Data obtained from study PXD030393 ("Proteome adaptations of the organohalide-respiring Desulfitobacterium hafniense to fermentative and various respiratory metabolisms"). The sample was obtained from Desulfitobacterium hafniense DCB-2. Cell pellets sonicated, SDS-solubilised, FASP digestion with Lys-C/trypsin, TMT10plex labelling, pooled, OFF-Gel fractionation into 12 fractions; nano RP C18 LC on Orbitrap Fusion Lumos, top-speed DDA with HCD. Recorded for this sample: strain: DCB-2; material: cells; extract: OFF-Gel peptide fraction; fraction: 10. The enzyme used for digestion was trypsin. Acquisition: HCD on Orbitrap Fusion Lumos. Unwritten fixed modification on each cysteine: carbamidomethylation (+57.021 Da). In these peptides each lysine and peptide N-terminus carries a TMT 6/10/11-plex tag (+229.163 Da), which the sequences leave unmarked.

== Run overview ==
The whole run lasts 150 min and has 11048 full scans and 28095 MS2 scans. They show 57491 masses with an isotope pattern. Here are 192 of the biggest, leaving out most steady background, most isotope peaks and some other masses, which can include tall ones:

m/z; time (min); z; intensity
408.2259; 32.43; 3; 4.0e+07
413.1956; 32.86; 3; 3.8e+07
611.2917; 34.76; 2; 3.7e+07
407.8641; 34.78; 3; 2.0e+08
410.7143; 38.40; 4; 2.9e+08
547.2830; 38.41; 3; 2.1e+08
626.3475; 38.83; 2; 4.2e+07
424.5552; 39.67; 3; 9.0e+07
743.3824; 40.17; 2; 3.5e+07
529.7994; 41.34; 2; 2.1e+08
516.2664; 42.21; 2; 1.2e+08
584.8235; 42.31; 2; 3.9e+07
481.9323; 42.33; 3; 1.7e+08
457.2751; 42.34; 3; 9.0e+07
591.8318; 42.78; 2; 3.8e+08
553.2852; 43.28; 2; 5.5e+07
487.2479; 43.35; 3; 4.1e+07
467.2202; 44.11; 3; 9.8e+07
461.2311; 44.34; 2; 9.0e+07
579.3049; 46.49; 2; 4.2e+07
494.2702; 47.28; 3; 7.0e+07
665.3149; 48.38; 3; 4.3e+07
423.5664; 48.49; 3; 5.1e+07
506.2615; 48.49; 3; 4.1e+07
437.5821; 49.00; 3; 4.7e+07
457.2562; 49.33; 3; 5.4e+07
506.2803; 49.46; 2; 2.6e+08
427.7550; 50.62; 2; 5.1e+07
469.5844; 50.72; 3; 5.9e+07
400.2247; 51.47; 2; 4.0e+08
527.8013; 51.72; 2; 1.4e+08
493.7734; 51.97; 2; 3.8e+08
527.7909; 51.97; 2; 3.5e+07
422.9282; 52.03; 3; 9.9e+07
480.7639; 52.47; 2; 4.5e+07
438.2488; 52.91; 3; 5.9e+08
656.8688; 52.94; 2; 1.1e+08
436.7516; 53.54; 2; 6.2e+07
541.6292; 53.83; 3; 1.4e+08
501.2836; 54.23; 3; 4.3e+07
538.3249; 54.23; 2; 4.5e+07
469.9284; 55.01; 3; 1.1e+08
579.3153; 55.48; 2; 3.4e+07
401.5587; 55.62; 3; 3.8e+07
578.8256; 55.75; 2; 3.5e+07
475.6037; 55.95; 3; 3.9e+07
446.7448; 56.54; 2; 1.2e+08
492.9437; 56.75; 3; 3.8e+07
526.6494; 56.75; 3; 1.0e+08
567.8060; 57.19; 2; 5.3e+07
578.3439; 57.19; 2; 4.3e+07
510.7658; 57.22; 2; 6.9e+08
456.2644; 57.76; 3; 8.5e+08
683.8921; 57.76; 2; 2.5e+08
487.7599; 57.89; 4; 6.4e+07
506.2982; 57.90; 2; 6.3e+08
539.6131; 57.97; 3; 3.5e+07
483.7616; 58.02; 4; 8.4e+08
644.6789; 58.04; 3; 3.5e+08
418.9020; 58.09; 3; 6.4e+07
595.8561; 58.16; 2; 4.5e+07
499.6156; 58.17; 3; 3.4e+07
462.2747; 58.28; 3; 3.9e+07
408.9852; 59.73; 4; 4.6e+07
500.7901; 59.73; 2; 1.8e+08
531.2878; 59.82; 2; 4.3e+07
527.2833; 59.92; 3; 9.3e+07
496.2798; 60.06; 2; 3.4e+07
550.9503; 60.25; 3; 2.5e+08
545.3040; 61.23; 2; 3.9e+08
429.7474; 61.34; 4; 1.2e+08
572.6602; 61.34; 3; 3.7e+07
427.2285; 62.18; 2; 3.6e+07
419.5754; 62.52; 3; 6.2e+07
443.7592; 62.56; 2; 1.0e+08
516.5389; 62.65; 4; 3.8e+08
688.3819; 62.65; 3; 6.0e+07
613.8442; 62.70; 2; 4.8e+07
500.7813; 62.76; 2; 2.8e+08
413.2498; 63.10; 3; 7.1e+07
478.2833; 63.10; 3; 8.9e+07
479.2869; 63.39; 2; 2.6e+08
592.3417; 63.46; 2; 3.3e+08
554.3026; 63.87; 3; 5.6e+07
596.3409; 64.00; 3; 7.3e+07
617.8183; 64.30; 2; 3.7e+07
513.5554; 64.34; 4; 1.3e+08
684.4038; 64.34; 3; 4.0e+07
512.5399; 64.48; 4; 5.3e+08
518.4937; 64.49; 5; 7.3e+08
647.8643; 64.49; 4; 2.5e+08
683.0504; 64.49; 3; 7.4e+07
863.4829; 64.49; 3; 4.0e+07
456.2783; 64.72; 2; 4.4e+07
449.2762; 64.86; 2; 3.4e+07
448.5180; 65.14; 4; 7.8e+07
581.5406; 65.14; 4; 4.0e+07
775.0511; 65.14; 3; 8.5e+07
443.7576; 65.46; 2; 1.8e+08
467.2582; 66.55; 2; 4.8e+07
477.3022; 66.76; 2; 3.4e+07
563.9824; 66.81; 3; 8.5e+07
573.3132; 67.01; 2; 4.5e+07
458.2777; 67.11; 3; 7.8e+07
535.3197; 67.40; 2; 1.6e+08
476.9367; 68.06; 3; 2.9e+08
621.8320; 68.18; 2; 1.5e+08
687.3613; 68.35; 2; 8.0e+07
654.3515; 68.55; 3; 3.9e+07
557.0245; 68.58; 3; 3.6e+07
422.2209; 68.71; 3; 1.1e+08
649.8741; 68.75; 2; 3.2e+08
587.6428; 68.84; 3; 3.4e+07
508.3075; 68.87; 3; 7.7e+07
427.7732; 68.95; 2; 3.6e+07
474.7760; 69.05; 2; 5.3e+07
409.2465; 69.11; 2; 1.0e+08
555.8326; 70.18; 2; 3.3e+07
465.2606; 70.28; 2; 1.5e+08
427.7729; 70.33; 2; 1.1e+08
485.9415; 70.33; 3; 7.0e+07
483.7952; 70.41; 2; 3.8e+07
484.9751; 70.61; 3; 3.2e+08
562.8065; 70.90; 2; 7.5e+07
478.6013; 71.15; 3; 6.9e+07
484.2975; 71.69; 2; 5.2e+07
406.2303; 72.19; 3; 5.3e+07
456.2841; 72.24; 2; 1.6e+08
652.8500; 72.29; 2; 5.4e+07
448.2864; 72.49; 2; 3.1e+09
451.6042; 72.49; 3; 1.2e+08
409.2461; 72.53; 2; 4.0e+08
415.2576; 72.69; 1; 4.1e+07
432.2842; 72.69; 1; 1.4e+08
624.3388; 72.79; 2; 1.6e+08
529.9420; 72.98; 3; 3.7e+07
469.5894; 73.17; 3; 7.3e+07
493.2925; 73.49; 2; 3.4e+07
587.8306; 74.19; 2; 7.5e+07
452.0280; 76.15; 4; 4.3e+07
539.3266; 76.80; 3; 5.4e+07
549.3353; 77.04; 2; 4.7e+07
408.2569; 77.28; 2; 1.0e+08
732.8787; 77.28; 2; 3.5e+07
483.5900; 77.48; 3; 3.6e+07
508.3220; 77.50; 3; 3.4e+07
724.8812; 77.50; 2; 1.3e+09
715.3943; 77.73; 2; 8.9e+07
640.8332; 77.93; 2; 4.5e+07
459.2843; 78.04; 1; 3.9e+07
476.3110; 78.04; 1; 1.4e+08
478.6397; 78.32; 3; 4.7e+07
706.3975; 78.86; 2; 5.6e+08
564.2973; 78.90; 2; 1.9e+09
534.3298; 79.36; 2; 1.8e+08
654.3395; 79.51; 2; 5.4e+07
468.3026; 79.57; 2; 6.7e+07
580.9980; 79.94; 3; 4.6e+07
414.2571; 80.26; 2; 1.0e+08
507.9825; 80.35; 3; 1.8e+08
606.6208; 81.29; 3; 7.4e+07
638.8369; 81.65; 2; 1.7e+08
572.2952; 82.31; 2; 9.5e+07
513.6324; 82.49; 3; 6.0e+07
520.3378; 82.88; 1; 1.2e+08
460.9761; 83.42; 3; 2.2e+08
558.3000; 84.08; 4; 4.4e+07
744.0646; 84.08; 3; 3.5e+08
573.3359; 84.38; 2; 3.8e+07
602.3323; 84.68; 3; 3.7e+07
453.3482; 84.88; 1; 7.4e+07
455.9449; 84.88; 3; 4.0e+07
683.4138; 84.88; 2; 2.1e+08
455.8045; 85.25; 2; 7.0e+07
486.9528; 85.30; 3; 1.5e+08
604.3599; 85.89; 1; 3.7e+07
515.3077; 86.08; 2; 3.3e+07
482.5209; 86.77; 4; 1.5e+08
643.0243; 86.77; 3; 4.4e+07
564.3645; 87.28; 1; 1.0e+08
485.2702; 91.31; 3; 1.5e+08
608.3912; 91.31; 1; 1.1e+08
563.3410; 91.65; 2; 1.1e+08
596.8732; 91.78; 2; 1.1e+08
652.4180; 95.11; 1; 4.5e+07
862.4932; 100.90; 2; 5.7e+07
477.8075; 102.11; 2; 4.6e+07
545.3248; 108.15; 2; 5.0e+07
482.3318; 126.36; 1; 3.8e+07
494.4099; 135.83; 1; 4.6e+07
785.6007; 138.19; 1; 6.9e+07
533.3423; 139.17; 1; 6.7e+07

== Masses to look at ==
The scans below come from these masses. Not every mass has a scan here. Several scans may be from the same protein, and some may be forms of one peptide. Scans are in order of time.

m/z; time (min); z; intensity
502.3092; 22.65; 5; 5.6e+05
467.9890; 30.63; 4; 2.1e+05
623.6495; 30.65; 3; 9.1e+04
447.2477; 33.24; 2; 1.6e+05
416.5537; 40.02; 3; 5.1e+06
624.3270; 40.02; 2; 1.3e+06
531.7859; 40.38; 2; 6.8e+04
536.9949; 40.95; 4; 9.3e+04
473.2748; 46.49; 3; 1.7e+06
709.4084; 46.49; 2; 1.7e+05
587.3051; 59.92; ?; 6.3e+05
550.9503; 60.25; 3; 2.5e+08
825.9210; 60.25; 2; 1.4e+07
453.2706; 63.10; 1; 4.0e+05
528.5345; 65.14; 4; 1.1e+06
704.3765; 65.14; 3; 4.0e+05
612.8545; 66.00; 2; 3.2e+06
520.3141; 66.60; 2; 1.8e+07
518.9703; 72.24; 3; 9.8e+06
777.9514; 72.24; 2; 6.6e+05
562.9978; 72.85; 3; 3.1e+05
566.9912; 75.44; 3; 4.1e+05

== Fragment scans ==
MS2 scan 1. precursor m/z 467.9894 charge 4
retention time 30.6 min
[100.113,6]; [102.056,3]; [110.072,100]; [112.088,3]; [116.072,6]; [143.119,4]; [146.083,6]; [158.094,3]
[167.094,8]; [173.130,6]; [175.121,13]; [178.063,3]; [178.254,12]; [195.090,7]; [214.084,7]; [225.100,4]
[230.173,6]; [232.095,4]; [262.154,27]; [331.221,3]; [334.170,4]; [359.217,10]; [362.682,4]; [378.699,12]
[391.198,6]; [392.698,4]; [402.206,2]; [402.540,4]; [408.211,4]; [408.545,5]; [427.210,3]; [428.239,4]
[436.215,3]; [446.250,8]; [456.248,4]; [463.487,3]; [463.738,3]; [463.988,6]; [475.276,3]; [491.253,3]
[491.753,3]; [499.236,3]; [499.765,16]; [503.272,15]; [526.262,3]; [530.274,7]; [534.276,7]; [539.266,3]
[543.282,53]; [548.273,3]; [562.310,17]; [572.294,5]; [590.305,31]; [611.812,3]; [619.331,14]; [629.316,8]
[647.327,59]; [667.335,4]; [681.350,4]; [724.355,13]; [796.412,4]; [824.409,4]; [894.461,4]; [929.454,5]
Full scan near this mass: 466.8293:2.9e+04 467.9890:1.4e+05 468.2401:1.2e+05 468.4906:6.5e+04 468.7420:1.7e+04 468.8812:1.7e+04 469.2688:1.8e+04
Candidate: ESGSGHSSGLGHRESR
Estimated probability: 99%
Interpreted peaks: imm(E) (102.056); imm(H) (110.072); imm(R-NH3) (112.088); y1-NH3 (158.094); int GH-CO (167.094); y1 (175.121); int GH (195.090); int SGS-H2O (214.084); int HS (225.100); intact tag (230.173); int SGS (232.095); y2 (262.154); a1 (331.221); y5-NH3^2+ (334.170); b1 (359.217); y6-NH3^2+ (362.682); y3 (391.198); b6^2+ (392.698); y11^3+ (408.211); y11^3+ 13C (408.545); b2-H2O (428.239); b7^2+ (436.215); b2 (446.250); y8^2+ (456.248); prec-H2O^4+ (463.487); prec-NH3^4+ (463.738); a3 (475.276); y9-NH3^2+ (491.253); y9-NH3^2+ 13C (491.753); b9-H2O^2+ (499.236); y9^2+ (499.765); b3 (503.272); y4-NH3 (530.274); y10-H2O^2+ (534.276); y10^2+ (543.282); a4 (562.310); b4-H2O (572.294); b4 (590.305); y11^2+ (611.812); a5 (619.331); b5-H2O (629.316); b5 (647.327); y5-NH3 (667.335); y6-NH3 (724.355); y8-NH3 (894.461)

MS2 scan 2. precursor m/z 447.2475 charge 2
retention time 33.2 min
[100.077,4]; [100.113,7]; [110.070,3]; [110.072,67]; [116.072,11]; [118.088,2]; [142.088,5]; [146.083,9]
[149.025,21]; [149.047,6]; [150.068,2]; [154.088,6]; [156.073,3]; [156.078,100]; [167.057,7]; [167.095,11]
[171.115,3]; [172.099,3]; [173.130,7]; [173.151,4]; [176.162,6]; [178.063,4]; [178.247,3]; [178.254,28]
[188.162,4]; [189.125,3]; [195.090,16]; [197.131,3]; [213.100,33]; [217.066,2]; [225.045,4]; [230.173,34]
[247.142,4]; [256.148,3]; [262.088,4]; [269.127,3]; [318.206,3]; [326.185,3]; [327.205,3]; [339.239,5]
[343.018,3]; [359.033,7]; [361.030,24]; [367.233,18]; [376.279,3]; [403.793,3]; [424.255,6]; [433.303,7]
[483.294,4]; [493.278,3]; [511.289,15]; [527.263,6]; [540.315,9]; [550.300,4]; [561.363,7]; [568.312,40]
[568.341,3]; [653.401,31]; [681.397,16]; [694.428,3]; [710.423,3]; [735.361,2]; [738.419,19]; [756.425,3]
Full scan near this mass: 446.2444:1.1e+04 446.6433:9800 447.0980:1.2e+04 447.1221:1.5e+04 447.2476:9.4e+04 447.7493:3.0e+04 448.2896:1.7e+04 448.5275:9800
Candidate: HGSGLGH
Estimated probability: 98%
Interpreted peaks: imm(H) (110.072); y1 (156.078); int GL (171.115); y2-H2O (195.090); y2 (213.100); intact tag (230.173); y3 (326.185); a1 (339.239); b1 (367.233); b2 (424.255); a3 (483.294); b3-H2O (493.278); b3 (511.289); y6 (527.263); a4 (540.315); b4-H2O (550.300); b4 (568.312); a5 (653.401); b5 (681.397); a6 (710.423); b6 (738.419)

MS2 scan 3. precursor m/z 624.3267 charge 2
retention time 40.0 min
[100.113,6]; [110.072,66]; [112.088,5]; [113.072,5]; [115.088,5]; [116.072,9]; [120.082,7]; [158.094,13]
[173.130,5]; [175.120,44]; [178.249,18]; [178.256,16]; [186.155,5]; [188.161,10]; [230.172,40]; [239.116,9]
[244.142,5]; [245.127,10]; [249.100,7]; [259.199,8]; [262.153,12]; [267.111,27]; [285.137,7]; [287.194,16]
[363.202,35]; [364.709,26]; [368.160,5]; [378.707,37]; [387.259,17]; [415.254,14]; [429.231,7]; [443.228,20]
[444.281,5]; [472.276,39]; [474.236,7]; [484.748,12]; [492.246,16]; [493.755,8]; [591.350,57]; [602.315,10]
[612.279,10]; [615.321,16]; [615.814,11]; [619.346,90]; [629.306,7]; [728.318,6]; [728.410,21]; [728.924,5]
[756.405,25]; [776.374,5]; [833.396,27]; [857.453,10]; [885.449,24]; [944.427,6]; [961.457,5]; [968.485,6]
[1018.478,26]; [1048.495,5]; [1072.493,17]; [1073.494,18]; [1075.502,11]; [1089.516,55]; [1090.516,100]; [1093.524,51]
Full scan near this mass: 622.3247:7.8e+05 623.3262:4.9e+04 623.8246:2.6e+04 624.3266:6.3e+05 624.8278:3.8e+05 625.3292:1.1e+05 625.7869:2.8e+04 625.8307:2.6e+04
Candidate: GQGFHETSR
Estimated probability: 99%
Interpreted peaks: imm(H) (110.072); imm(R-NH3) (112.088); imm(F) (120.082); y1-NH3 (158.094); y1 (175.120); intact tag (230.172); int HE-CO (239.116); y2-H2O (244.142); y2-NH3 (245.127); int HE-H2O (249.100); a1 (259.199); y2 (262.153); int HE (267.111); int FH (285.137); b1 (287.194); y3 (363.202); int HET (368.160); b5^2+ (378.707); a2 (387.259); b2 (415.254); b6^2+ (443.228); a3 (444.281); b3 (472.276); y4-H2O (474.236); b7-H2O^2+ (484.748); y4 (492.246); b7^2+ (493.755); a4 (591.350); b4-NH3 (602.315); y5-NH3 (612.279); prec-H2O^2+ (615.321); prec-NH3^2+ (615.814); b4 (619.346); y5 (629.306); a5 (728.410); b5 (756.405); y6 (776.374); y7 (833.396); a6 (857.453); b6 (885.449); y8-NH3 (944.427); y8 (961.457); b7-H2O (968.485)

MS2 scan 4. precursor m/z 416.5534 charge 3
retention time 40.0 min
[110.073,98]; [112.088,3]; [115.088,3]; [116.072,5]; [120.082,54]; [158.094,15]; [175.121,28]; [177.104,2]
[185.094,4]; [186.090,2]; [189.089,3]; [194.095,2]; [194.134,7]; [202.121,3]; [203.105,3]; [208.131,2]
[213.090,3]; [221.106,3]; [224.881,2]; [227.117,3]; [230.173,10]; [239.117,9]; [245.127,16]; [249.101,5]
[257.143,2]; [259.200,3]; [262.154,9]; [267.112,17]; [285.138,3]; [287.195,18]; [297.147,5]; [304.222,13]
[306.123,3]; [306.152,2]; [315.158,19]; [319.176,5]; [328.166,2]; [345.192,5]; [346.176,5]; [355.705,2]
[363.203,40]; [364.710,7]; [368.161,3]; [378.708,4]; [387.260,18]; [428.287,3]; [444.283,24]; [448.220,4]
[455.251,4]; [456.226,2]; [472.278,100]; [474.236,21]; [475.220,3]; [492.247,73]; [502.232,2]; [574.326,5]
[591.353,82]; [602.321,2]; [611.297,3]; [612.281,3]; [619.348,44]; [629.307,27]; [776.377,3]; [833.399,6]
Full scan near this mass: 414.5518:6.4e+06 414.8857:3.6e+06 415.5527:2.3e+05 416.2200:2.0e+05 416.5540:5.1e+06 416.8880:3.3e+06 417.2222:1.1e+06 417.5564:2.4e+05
Same neutral mass as scan 3, in a different charge state and at about the same time. The peaks in common include scan 3's b5^2+, y1, y2, y3, y4, y5, y6 and y7.
Candidate: GQGFHETSR
Estimated probability: 99%
Interpreted peaks: imm(H) (110.073); imm(R-NH3) (112.088); imm(F) (120.082); y1-NH3 (158.094); y1 (175.121); int QG (186.090); int TS (189.089); intact tag (230.173); int HE-CO (239.117); y2-NH3 (245.127); int HE-H2O (249.101); int FH-CO (257.143); a1 (259.200); y2 (262.154); int HE (267.112); int FH (285.138); b1 (287.195); y5-H2O^2+ (306.152); y5^2+ (315.158); y3-H2O (345.192); y3-NH3 (346.176); y3 (363.203); int HET (368.161); b5^2+ (378.708); a2 (387.260); a3 (444.283); b3-NH3 (455.251); b3 (472.278); y4-H2O (474.236); y4-NH3 (475.220); y4 (492.247); a4 (591.353); b4-NH3 (602.321); y5-H2O (611.297); y5-NH3 (612.281); b4 (619.348); y5 (629.307); y6 (776.377); y7 (833.399)

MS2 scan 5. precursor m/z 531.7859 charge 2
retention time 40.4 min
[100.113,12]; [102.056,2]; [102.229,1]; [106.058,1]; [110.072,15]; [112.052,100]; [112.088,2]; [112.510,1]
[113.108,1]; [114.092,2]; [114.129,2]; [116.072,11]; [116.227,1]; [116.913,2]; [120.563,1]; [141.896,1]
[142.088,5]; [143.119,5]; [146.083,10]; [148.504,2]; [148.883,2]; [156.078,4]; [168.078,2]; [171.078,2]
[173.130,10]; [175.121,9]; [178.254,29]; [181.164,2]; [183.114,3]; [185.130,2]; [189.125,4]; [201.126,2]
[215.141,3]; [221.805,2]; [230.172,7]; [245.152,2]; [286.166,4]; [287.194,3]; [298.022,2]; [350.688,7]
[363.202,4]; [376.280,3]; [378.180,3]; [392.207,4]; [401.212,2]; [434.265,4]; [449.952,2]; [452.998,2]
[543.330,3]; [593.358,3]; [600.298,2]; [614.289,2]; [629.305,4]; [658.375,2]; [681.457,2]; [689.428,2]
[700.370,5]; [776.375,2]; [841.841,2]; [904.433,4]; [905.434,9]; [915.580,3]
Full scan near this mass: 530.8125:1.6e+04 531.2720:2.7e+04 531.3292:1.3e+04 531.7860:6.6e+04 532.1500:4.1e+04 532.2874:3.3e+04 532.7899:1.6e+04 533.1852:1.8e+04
Compared with scan 4, the neutral mass is about 185.08 Da lighter. Recurring here: that scan's b1, y1, y3, y5 and y6. Moved by the same mass: that scan's b4 to 434.265 (b2 here).
Candidate: GFHETSR
Estimated probability: 90%
Interpreted peaks: imm(E) (102.056); imm(H) (110.072); imm(R-NH3) (112.088); y1 (175.121); intact tag (230.172); b1 (287.194); b4^2+ (350.688); y3 (363.202); b5-H2O^2+ (392.207); b5^2+ (401.212); b2 (434.265); a3 (543.330); y5 (629.305); b4 (700.370); y6 (776.375)

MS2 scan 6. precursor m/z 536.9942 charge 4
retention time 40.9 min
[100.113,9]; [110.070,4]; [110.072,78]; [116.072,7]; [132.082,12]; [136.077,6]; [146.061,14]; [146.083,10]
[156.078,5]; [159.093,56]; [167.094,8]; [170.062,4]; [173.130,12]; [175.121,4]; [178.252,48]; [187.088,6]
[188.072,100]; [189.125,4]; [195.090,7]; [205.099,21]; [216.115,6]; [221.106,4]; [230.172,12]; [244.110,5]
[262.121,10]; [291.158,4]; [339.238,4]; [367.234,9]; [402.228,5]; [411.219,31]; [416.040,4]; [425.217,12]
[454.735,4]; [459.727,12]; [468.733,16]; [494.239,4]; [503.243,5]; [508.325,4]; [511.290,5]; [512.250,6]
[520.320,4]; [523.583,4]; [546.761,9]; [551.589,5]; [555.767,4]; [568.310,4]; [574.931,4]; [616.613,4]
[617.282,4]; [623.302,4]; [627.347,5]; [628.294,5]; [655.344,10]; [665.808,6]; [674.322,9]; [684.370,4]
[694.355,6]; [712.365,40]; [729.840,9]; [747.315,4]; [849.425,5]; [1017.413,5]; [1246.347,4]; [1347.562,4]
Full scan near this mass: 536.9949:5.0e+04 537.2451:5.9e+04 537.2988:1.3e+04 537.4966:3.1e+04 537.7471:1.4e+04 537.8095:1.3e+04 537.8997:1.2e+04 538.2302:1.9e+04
Candidate: HGSGSGHSSSYGQHGSGSGW
Estimated probability: 99%
Interpreted peaks: imm(H) (110.072); imm(Y) (136.077); imm(W) (159.093); int GH-CO (167.094); y1-H2O (187.088); int GH (195.090); y1 (205.099); intact tag (230.172); y2-H2O (244.110); y2 (262.121); a1 (339.238); b1 (367.234); b7^2+ (425.217); b8-H2O^2+ (459.727); b8^2+ (468.733); b9-H2O^2+ (503.243); b3 (511.290); b9^2+ (512.250); b10-H2O^2+ (546.761); b15^3+ (551.589); b10^2+ (555.767); b4 (568.310); a5 (627.347); b11-H2O^2+ (628.294); b5 (655.344); b12^2+ (665.808); a6 (684.370); b6-H2O (694.355); b6 (712.365); b13^2+ (729.840); b7 (849.425)

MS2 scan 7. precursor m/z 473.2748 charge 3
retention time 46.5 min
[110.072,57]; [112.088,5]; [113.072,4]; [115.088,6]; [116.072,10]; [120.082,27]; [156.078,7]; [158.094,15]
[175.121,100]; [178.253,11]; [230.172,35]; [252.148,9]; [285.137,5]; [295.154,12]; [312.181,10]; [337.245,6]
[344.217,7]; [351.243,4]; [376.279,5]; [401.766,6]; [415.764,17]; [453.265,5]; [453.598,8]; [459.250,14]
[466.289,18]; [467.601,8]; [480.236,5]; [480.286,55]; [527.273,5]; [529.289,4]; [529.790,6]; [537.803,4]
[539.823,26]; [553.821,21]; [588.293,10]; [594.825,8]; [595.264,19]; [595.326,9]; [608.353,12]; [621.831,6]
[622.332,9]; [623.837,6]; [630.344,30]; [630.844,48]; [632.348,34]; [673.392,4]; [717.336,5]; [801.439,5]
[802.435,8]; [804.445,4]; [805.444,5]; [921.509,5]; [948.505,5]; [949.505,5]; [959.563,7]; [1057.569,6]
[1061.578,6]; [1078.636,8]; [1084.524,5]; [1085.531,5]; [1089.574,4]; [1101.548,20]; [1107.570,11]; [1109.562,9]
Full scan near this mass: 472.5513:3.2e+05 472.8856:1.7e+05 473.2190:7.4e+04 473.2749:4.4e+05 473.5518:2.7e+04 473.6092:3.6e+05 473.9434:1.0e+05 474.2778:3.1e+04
Candidate: NKEEFHR
Estimated probability: 99%
Interpreted peaks: imm(H) (110.072); imm(R-NH3) (112.088); imm(F) (120.082); y1-NH3 (158.094); y1 (175.121); intact tag (230.172); int FH (285.137); y2-NH3 (295.154); y2 (312.181); b1 (344.217); b2^2+ (351.243); b3^2+ (415.764); y3 (459.250); prec-NH3^3+ (467.601); b4^2+ (480.286); y6-NH3^2+ (529.289); y6^2+ (537.803); b5^2+ (553.821); y4 (588.293); y5 (717.336); b4 (959.563); y6-NH3 (1057.569)

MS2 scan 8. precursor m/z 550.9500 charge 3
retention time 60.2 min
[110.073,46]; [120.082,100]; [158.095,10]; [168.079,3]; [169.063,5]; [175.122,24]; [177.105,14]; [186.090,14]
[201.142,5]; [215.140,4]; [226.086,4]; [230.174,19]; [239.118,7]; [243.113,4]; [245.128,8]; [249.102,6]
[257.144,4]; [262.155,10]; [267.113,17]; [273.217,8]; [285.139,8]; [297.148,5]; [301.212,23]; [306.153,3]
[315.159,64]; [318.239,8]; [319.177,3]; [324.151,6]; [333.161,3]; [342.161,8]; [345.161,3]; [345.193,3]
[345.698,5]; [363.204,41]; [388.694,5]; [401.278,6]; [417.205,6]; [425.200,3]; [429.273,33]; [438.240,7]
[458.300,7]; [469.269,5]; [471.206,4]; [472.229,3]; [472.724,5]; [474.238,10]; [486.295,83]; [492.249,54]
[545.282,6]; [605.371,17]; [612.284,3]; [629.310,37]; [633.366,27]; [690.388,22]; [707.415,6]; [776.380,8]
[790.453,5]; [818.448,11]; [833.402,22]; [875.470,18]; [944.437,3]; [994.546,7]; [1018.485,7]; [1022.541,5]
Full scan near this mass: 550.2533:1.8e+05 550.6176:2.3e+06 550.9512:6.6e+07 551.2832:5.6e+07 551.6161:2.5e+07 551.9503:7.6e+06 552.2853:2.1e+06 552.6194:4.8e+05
Relative to scan 3, the neutral mass is about 403.19 Da heavier. Recurring here: that scan's y1, y2, y3, y4, y5, y6 and y7. Shifted by that mass: scan 3's b1 to 690.388 (b5 here), b2 to 818.448 (b6 here), b3 to 875.470 (b7 here), b4 to 1022.541 (b8 here).
Candidate: AQGFGQGFHETSR
Estimated probability: 99%
Interpreted peaks: imm(H) (110.073); imm(F) (120.082); y1-NH3 (158.095); y1 (175.122); int QG (186.090); intact tag (230.174); int HE-CO (239.118); int GQG (243.113); y2-NH3 (245.128); int HE-H2O (249.102); int FH-CO (257.144); y2 (262.155); int HE (267.113); a1 (273.217); int FH (285.139); b1 (301.212); y5-H2O^2+ (306.153); y5^2+ (315.159); int QGF (333.161); int GFH (342.161); y3-H2O (345.193); y3 (363.204); y6^2+ (388.694); a2 (401.278); y7^2+ (417.205); b2 (429.273); a3 (458.300); b3-NH3 (469.269); int GFHE (471.206); y8-H2O^2+ (472.229); y8-NH3^2+ (472.724); y4-H2O (474.238); b3 (486.295); y4 (492.249); prec-NH3^3+ (545.282); a4 (605.371); y5-NH3 (612.284); y5 (629.310); b4 (633.366); b5 (690.388); y6 (776.380); a6 (790.453); b6 (818.448); y7 (833.402); b7 (875.470); y8-NH3 (944.437); a8 (994.546); y9 (1018.485); b8 (1022.541)

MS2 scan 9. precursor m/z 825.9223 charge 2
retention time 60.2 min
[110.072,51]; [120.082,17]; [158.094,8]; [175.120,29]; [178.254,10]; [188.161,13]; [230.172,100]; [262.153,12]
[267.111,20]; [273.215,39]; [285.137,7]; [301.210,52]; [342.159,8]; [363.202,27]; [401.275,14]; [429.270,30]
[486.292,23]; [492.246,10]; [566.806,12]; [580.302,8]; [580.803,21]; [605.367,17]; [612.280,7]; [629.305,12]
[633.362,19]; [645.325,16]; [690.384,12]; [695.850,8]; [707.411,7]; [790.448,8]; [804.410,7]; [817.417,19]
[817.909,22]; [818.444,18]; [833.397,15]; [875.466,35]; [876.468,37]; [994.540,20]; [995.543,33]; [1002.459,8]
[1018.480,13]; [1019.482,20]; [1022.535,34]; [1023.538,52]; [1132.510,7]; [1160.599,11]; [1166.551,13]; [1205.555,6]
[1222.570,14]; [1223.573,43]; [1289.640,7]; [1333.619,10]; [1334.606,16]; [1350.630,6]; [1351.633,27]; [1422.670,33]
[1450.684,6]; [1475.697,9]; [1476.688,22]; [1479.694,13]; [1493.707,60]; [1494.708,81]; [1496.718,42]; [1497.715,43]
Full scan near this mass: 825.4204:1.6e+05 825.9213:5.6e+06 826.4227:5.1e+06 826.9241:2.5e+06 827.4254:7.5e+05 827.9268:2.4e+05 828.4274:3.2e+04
The same neutral mass as scan 8, at another charge and at about the same time. The peaks in common include scan 8's b8, y1, y2, y3, y4, y5, y7 and y9.
Candidate: AQGFGQGFHETSR
Estimated probability: 99%
Interpreted peaks: imm(H) (110.072); imm(F) (120.082); y1-NH3 (158.094); y1 (175.120); intact tag (230.172); y2 (262.153); a1 (273.215); b1 (301.210); int GFH (342.159); y3 (363.202); a2 (401.275); b2 (429.270); b3 (486.292); y4 (492.246); b9^2+ (580.302); a4 (605.367); y5-NH3 (612.280); y5 (629.305); b4 (633.362); b5 (690.384); a6 (790.448); b6 (818.444); y7 (833.397); b7 (875.466); b7 13C (876.468); a8 (994.540); y9 (1018.480); b8 (1022.535); y11-NH3 (1205.555); y11 (1222.570); y12 (1350.630)

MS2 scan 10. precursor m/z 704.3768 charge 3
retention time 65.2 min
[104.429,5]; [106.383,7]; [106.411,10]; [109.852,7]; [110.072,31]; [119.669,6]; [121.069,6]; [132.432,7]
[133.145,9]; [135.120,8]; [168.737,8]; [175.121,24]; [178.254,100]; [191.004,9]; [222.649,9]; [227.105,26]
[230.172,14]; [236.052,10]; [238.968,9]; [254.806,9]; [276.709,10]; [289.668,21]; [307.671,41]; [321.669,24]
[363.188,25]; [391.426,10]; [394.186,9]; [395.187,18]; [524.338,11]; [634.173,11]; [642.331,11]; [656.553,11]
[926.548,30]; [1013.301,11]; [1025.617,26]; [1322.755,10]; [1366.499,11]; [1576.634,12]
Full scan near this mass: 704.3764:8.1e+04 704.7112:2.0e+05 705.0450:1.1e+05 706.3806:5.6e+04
Candidate: M(ox)QHM(ox)APEVSTTLIVHR
Estimated probability: 90%
Interpreted peaks: imm(H) (110.072); y1 (175.121); intact tag (230.172); b3^2+ (321.669); b4^2+ (395.187); y4 (524.338); b3 (642.331); y8 (926.548); y9 (1025.617); y12 (1322.755)

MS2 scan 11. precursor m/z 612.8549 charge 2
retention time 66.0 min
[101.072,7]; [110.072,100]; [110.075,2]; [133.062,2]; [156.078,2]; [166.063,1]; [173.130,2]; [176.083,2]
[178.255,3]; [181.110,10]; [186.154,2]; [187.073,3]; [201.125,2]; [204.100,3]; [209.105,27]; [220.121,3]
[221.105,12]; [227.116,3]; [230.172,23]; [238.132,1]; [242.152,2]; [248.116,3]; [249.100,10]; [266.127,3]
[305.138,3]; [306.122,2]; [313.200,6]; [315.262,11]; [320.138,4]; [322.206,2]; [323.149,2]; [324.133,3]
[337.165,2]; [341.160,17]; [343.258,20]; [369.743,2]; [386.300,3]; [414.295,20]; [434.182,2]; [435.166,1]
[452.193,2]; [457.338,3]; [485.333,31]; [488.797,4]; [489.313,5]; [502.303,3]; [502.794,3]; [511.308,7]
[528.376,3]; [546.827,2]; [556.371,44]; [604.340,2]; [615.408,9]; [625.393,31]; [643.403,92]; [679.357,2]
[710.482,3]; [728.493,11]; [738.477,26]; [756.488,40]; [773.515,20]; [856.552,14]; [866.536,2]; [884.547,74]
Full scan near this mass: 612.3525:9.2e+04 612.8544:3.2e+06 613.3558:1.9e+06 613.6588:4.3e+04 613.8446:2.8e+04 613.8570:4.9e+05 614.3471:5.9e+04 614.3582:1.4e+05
Candidate: IAAASLQHAN
Estimated probability: 99%
Interpreted peaks: imm(Q) (101.072); imm(H) (110.072); y1 (133.062); int SL-CO (173.130); int HA-CO (181.110); y2-NH3 (187.073); int SL (201.125); y2 (204.100); int HA (209.105); intact tag (230.172); int QH-CO (238.132); int LQ (242.152); int QH (266.127); a1 (315.262); y3-H2O (323.149); y3-NH3 (324.133); int QHA (337.165); y3 (341.160); b1 (343.258); a2 (386.300); b2 (414.295); y4-NH3 (452.193); a3 (457.338); b3 (485.333); b8-H2O^2+ (502.303); b8-NH3^2+ (502.794); b8^2+ (511.308); a4 (528.376); b9^2+ (546.827); b4 (556.371); prec-NH3^2+ (604.340); a5 (615.408); b5-H2O (625.393); b5 (643.403); a6 (728.493); b6-H2O (738.477); b6 (756.488); a7 (856.552); b7-H2O (866.536); b7 (884.547)

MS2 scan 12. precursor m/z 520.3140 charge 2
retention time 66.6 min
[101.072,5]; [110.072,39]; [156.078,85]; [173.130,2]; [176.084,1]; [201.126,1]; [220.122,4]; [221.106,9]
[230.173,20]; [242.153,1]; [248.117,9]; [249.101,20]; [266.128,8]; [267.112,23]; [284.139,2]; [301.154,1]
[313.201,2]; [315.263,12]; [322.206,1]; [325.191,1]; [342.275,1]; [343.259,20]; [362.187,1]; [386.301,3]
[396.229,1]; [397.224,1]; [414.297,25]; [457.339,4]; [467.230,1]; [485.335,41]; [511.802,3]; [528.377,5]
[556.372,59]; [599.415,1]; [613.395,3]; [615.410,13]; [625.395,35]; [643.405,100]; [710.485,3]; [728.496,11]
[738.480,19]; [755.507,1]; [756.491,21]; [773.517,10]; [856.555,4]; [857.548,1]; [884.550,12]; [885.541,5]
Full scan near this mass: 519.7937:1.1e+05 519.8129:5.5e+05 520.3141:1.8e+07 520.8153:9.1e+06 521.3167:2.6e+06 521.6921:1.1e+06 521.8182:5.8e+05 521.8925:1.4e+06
Relative to scan 11, this peptide measures about 185.08 Da lighter. The peaks in common include that scan's b1, b2, b3, b4, b5, b6 and b7. Shifted by that mass: that scan's y3 to 156.078 (y1 here).
Candidate: IAAASLQH
Estimated probability: 99%
Interpreted peaks: imm(Q) (101.072); imm(H) (110.072); y1 (156.078); int SL-CO (173.130); int SL (201.126); intact tag (230.173); int LQ (242.153); y2-H2O (266.128); y2-NH3 (267.112); y2 (284.139); int AAAS (301.154); a1 (315.263); b1 (343.259); a2 (386.301); y3 (397.224); b2 (414.297); a3 (457.339); y4-NH3 (467.230); b3 (485.335); prec-NH3^2+ (511.802); a4 (528.377); b4 (556.372); a5 (615.410); b5-H2O (625.395); b5 (643.405); a6 (728.496); b6-H2O (738.480); b6 (756.491); a7 (856.555); b7 (884.550)

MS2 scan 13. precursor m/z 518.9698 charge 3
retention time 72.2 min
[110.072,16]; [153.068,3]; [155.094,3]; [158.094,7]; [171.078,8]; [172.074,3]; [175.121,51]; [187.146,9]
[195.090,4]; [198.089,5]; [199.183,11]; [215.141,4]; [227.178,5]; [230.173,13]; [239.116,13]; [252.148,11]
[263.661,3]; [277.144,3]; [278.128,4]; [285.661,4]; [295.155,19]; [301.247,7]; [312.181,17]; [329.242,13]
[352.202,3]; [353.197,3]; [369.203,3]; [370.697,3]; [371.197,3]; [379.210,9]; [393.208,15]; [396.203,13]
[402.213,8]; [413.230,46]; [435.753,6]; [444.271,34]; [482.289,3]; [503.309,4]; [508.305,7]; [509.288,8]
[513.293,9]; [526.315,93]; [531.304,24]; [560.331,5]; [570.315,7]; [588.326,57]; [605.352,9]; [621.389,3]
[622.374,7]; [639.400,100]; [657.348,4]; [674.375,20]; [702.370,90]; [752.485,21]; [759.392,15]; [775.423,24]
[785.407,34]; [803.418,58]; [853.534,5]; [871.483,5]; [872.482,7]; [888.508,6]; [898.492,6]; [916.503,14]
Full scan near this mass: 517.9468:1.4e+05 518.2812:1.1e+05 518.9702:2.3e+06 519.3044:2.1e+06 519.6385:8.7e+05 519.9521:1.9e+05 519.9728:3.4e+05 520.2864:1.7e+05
Candidate: VDSGNTLILTHR
Estimated probability: 99%
Interpreted peaks: imm(H) (110.072); y1-NH3 (158.094); int GN (172.074); y1 (175.121); int TL-CO (187.146); int LI-CO (199.183); int TL (215.141); int LI (227.178); intact tag (230.173); int TH (239.116); y4^2+ (263.661); y2-NH3 (295.155); a1 (301.247); y2 (312.181); b1 (329.242); int LTH (352.202); y3-NH3 (396.203); y3 (413.230); b2 (444.271); a3 (503.309); y4-H2O (508.305); y4-NH3 (509.288); prec-NH3^3+ (513.293); y4 (526.315); b3 (531.304); a4 (560.331); b4-H2O (570.315); b4 (588.326); y5-H2O (621.389); y5-NH3 (622.374); y5 (639.400); a5 (674.375); b5 (702.370); y6 (752.485); a6 (775.423); b6-H2O (785.407); b6 (803.418); y7 (853.534); a7 (888.508); b7-H2O (898.492); b7 (916.503)

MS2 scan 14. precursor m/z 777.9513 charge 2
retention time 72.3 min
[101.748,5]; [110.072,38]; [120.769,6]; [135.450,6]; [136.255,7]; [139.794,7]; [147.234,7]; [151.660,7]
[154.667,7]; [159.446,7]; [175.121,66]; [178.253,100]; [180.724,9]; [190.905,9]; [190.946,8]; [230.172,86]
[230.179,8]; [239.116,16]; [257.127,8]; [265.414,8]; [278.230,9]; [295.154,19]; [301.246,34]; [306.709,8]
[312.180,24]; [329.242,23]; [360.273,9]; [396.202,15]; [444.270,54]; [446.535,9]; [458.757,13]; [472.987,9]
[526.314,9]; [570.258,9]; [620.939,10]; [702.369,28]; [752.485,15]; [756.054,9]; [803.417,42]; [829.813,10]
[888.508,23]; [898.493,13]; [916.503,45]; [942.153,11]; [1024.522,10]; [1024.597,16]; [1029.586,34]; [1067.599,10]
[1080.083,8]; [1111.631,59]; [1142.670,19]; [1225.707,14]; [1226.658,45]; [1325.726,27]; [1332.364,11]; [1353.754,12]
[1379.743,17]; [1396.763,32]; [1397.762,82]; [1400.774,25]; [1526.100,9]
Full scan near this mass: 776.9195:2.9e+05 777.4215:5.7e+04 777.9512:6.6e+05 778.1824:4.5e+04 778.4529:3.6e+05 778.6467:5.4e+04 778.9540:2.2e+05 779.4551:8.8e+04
Same neutral mass as scan 13, in a different charge state and at about the same time. Recurring here: scan 13's b2, b5, b6, b7, y1, y2, y4 and y6.
Candidate: VDSGNTLILTHR
Estimated probability: 99%
Interpreted peaks: imm(H) (110.072); y1 (175.121); intact tag (230.172); int TH (239.116); y2-NH3 (295.154); a1 (301.246); y2 (312.180); b1 (329.242); y3-NH3 (396.202); b2 (444.270); y4 (526.314); b5 (702.369); y6 (752.485); b6 (803.417); a7 (888.508); b7-H2O (898.493); b7 (916.503); y9 (1024.597); b8 (1029.586); y10 (1111.631); b9 (1142.670); b10-H2O (1225.707); y11 (1226.658)

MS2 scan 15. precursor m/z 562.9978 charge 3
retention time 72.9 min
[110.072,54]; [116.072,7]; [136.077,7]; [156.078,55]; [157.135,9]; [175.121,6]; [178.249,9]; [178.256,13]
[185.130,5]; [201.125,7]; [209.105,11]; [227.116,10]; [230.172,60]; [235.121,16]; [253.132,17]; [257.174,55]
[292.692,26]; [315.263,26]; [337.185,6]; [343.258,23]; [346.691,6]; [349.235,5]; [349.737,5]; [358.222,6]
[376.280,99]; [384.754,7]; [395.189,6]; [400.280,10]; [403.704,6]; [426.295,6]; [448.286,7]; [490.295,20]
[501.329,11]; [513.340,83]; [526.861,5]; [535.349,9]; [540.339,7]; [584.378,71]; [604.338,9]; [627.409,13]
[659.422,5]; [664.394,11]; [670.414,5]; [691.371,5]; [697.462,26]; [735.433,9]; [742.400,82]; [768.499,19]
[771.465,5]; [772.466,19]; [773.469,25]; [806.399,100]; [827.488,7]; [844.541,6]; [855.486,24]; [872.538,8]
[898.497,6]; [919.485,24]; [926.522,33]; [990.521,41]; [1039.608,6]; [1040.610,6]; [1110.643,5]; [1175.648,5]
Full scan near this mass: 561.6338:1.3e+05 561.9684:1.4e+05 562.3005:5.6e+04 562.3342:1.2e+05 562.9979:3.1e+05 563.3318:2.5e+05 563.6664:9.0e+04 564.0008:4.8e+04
Candidate: IM(ox)NSDIAIAHK
Estimated probability: 99%
Interpreted peaks: imm(H) (110.072); int IA-CO (157.135); int IA (185.130); int AH (209.105); intact tag (230.172); y2^2+ (257.174); y3^2+ (292.692); a1 (315.263); b1 (343.258); y4^2+ (349.235); y1 (376.280); y5^2+ (384.754); b2-CH4SO (426.295); b2 (490.295); y2 (513.340); b3-CH4SO (540.339); y3 (584.378); b3 (604.338); b4 (691.371); y4 (697.462); b5-CH4SO (742.400); y5 (768.499); b5 (806.399); b6-CH4SO (855.486); b6 (919.485); b7-CH4SO (926.522); b7 (990.521); b8-CH4SO (1039.608); b8-CH4SO 13C (1040.610); b9-CH4SO (1110.643)

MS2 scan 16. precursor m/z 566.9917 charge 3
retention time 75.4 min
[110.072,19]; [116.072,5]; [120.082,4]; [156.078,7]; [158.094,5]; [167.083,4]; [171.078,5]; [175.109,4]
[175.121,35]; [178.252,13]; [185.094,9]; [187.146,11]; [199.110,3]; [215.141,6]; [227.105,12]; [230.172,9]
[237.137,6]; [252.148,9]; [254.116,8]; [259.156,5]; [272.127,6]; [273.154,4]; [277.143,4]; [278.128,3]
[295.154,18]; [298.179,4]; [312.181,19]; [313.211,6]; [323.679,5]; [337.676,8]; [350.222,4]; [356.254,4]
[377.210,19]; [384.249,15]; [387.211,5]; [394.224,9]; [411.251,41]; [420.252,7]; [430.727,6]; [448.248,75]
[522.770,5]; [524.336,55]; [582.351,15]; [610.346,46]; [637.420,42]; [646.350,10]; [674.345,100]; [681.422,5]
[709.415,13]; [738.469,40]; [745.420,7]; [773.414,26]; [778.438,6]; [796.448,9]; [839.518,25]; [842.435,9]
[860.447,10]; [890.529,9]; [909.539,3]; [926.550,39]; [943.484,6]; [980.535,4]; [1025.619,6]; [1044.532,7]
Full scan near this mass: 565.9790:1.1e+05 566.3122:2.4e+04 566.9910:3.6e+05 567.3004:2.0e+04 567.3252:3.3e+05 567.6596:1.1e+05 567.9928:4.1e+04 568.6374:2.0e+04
Relative to scan 10, the neutral mass is about 412.16 Da lighter. Recurring here: scan 10's y1, y4, y8 and y9.
Candidate: M(ox)APEVSTTLIVHR
Estimated probability: 99%
Interpreted peaks: imm(H) (110.072); y1-NH3 (158.094); y1 (175.121); int TL-CO (187.146); int PE-CO (199.110); int TL (215.141); int PE (227.105); intact tag (230.172); int VH (237.137); y2-NH3 (295.154); y2 (312.181); int IVH (350.222); b1 (377.210); b2-CH4SO (384.249); y3-NH3 (394.224); y3 (411.251); a2 (420.252); b2 (448.248); y4 (524.336); b4-CH4SO (610.346); y5 (637.420); a4 (646.350); b4 (674.345); b5-CH4SO (709.415); y6 (738.469); a5 (745.420); b5 (773.414); b6-CH4SO (796.448); y7 (839.518); b6-H2O (842.435); b6 (860.447); y8 (926.550); b7-H2O (943.484); y9 (1025.619); b8-H2O (1044.532)

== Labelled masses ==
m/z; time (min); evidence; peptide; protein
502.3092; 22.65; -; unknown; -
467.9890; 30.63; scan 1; ESGSGHSSGLGHRESR; HRNR of Homo sapiens, a contaminant
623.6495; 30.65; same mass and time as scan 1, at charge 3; ESGSGHSSGLGHRESR; HRNR of Homo sapiens, a contaminant
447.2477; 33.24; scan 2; HGSGLGH; HRNR of Homo sapiens, a contaminant
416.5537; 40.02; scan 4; GQGFHETSR; cobS
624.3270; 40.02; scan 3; GQGFHETSR; cobS
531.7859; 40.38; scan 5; GFHETSR; cobS
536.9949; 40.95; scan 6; HGSGSGHSSSYGQHGSGSGW; HRNR of Homo sapiens, a contaminant
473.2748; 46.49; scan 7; NKEEFHR; Chromosome segregation ATPase-like protein (B8FVU9)
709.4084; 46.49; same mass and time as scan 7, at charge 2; NKEEFHR; Chromosome segregation ATPase-like protein (B8FVU9)
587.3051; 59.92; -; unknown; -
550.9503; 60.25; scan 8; AQGFGQGFHETSR; cobS
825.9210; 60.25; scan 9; AQGFGQGFHETSR; cobS
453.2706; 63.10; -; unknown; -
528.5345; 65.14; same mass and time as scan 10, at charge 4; M(ox)QHM(ox)APEVSTTLIVHR; Chromosome segregation ATPase-like protein (B8FVU9)
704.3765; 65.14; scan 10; M(ox)QHM(ox)APEVSTTLIVHR; Chromosome segregation ATPase-like protein (B8FVU9)
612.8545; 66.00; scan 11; IAAASLQHAN; ffh
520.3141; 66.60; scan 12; IAAASLQH; ffh
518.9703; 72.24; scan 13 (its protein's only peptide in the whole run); VDSGNTLILTHR; Thioredoxin (B8FWY4) (rests on one peptide)
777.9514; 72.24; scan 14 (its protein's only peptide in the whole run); VDSGNTLILTHR; Thioredoxin (B8FWY4) (rests on one peptide)
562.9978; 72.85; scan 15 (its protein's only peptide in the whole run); IM(ox)NSDIAIAHK; Glycosyl transferase family 2 (B8FX65) (rests on one peptide)
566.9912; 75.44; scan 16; M(ox)APEVSTTLIVHR; Chromosome segregation ATPase-like protein (B8FVU9)

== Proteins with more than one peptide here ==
- Scans 1, 2 and 6: 3 peptides of Hornerin (HRNR, Q86YZ3, Homo sapiens), a common contaminant. These scans cover residues 1041-1056, 1248-1254 and 1365-1384 of its 2850 residues.
- Scans 3, 4, 5, 8 and 9: 3 peptides of Adenosylcobinamide-GDP ribazoletransferase (cobS, Q24VN7). These scans cover residues 166-178 of its 254 residues.
- Scans 7, 10 and 16: 3 peptides of Chromosome segregation ATPase-like protein (Dhaf_0670, B8FVU9). These scans cover residues 146-152 and 1068-1083 of its 1159 residues.
- Scans 11 and 12: 2 peptides of Signal recognition particle protein (ffh, B8FRL7). These scans cover residues 169-178 of its 453 residues.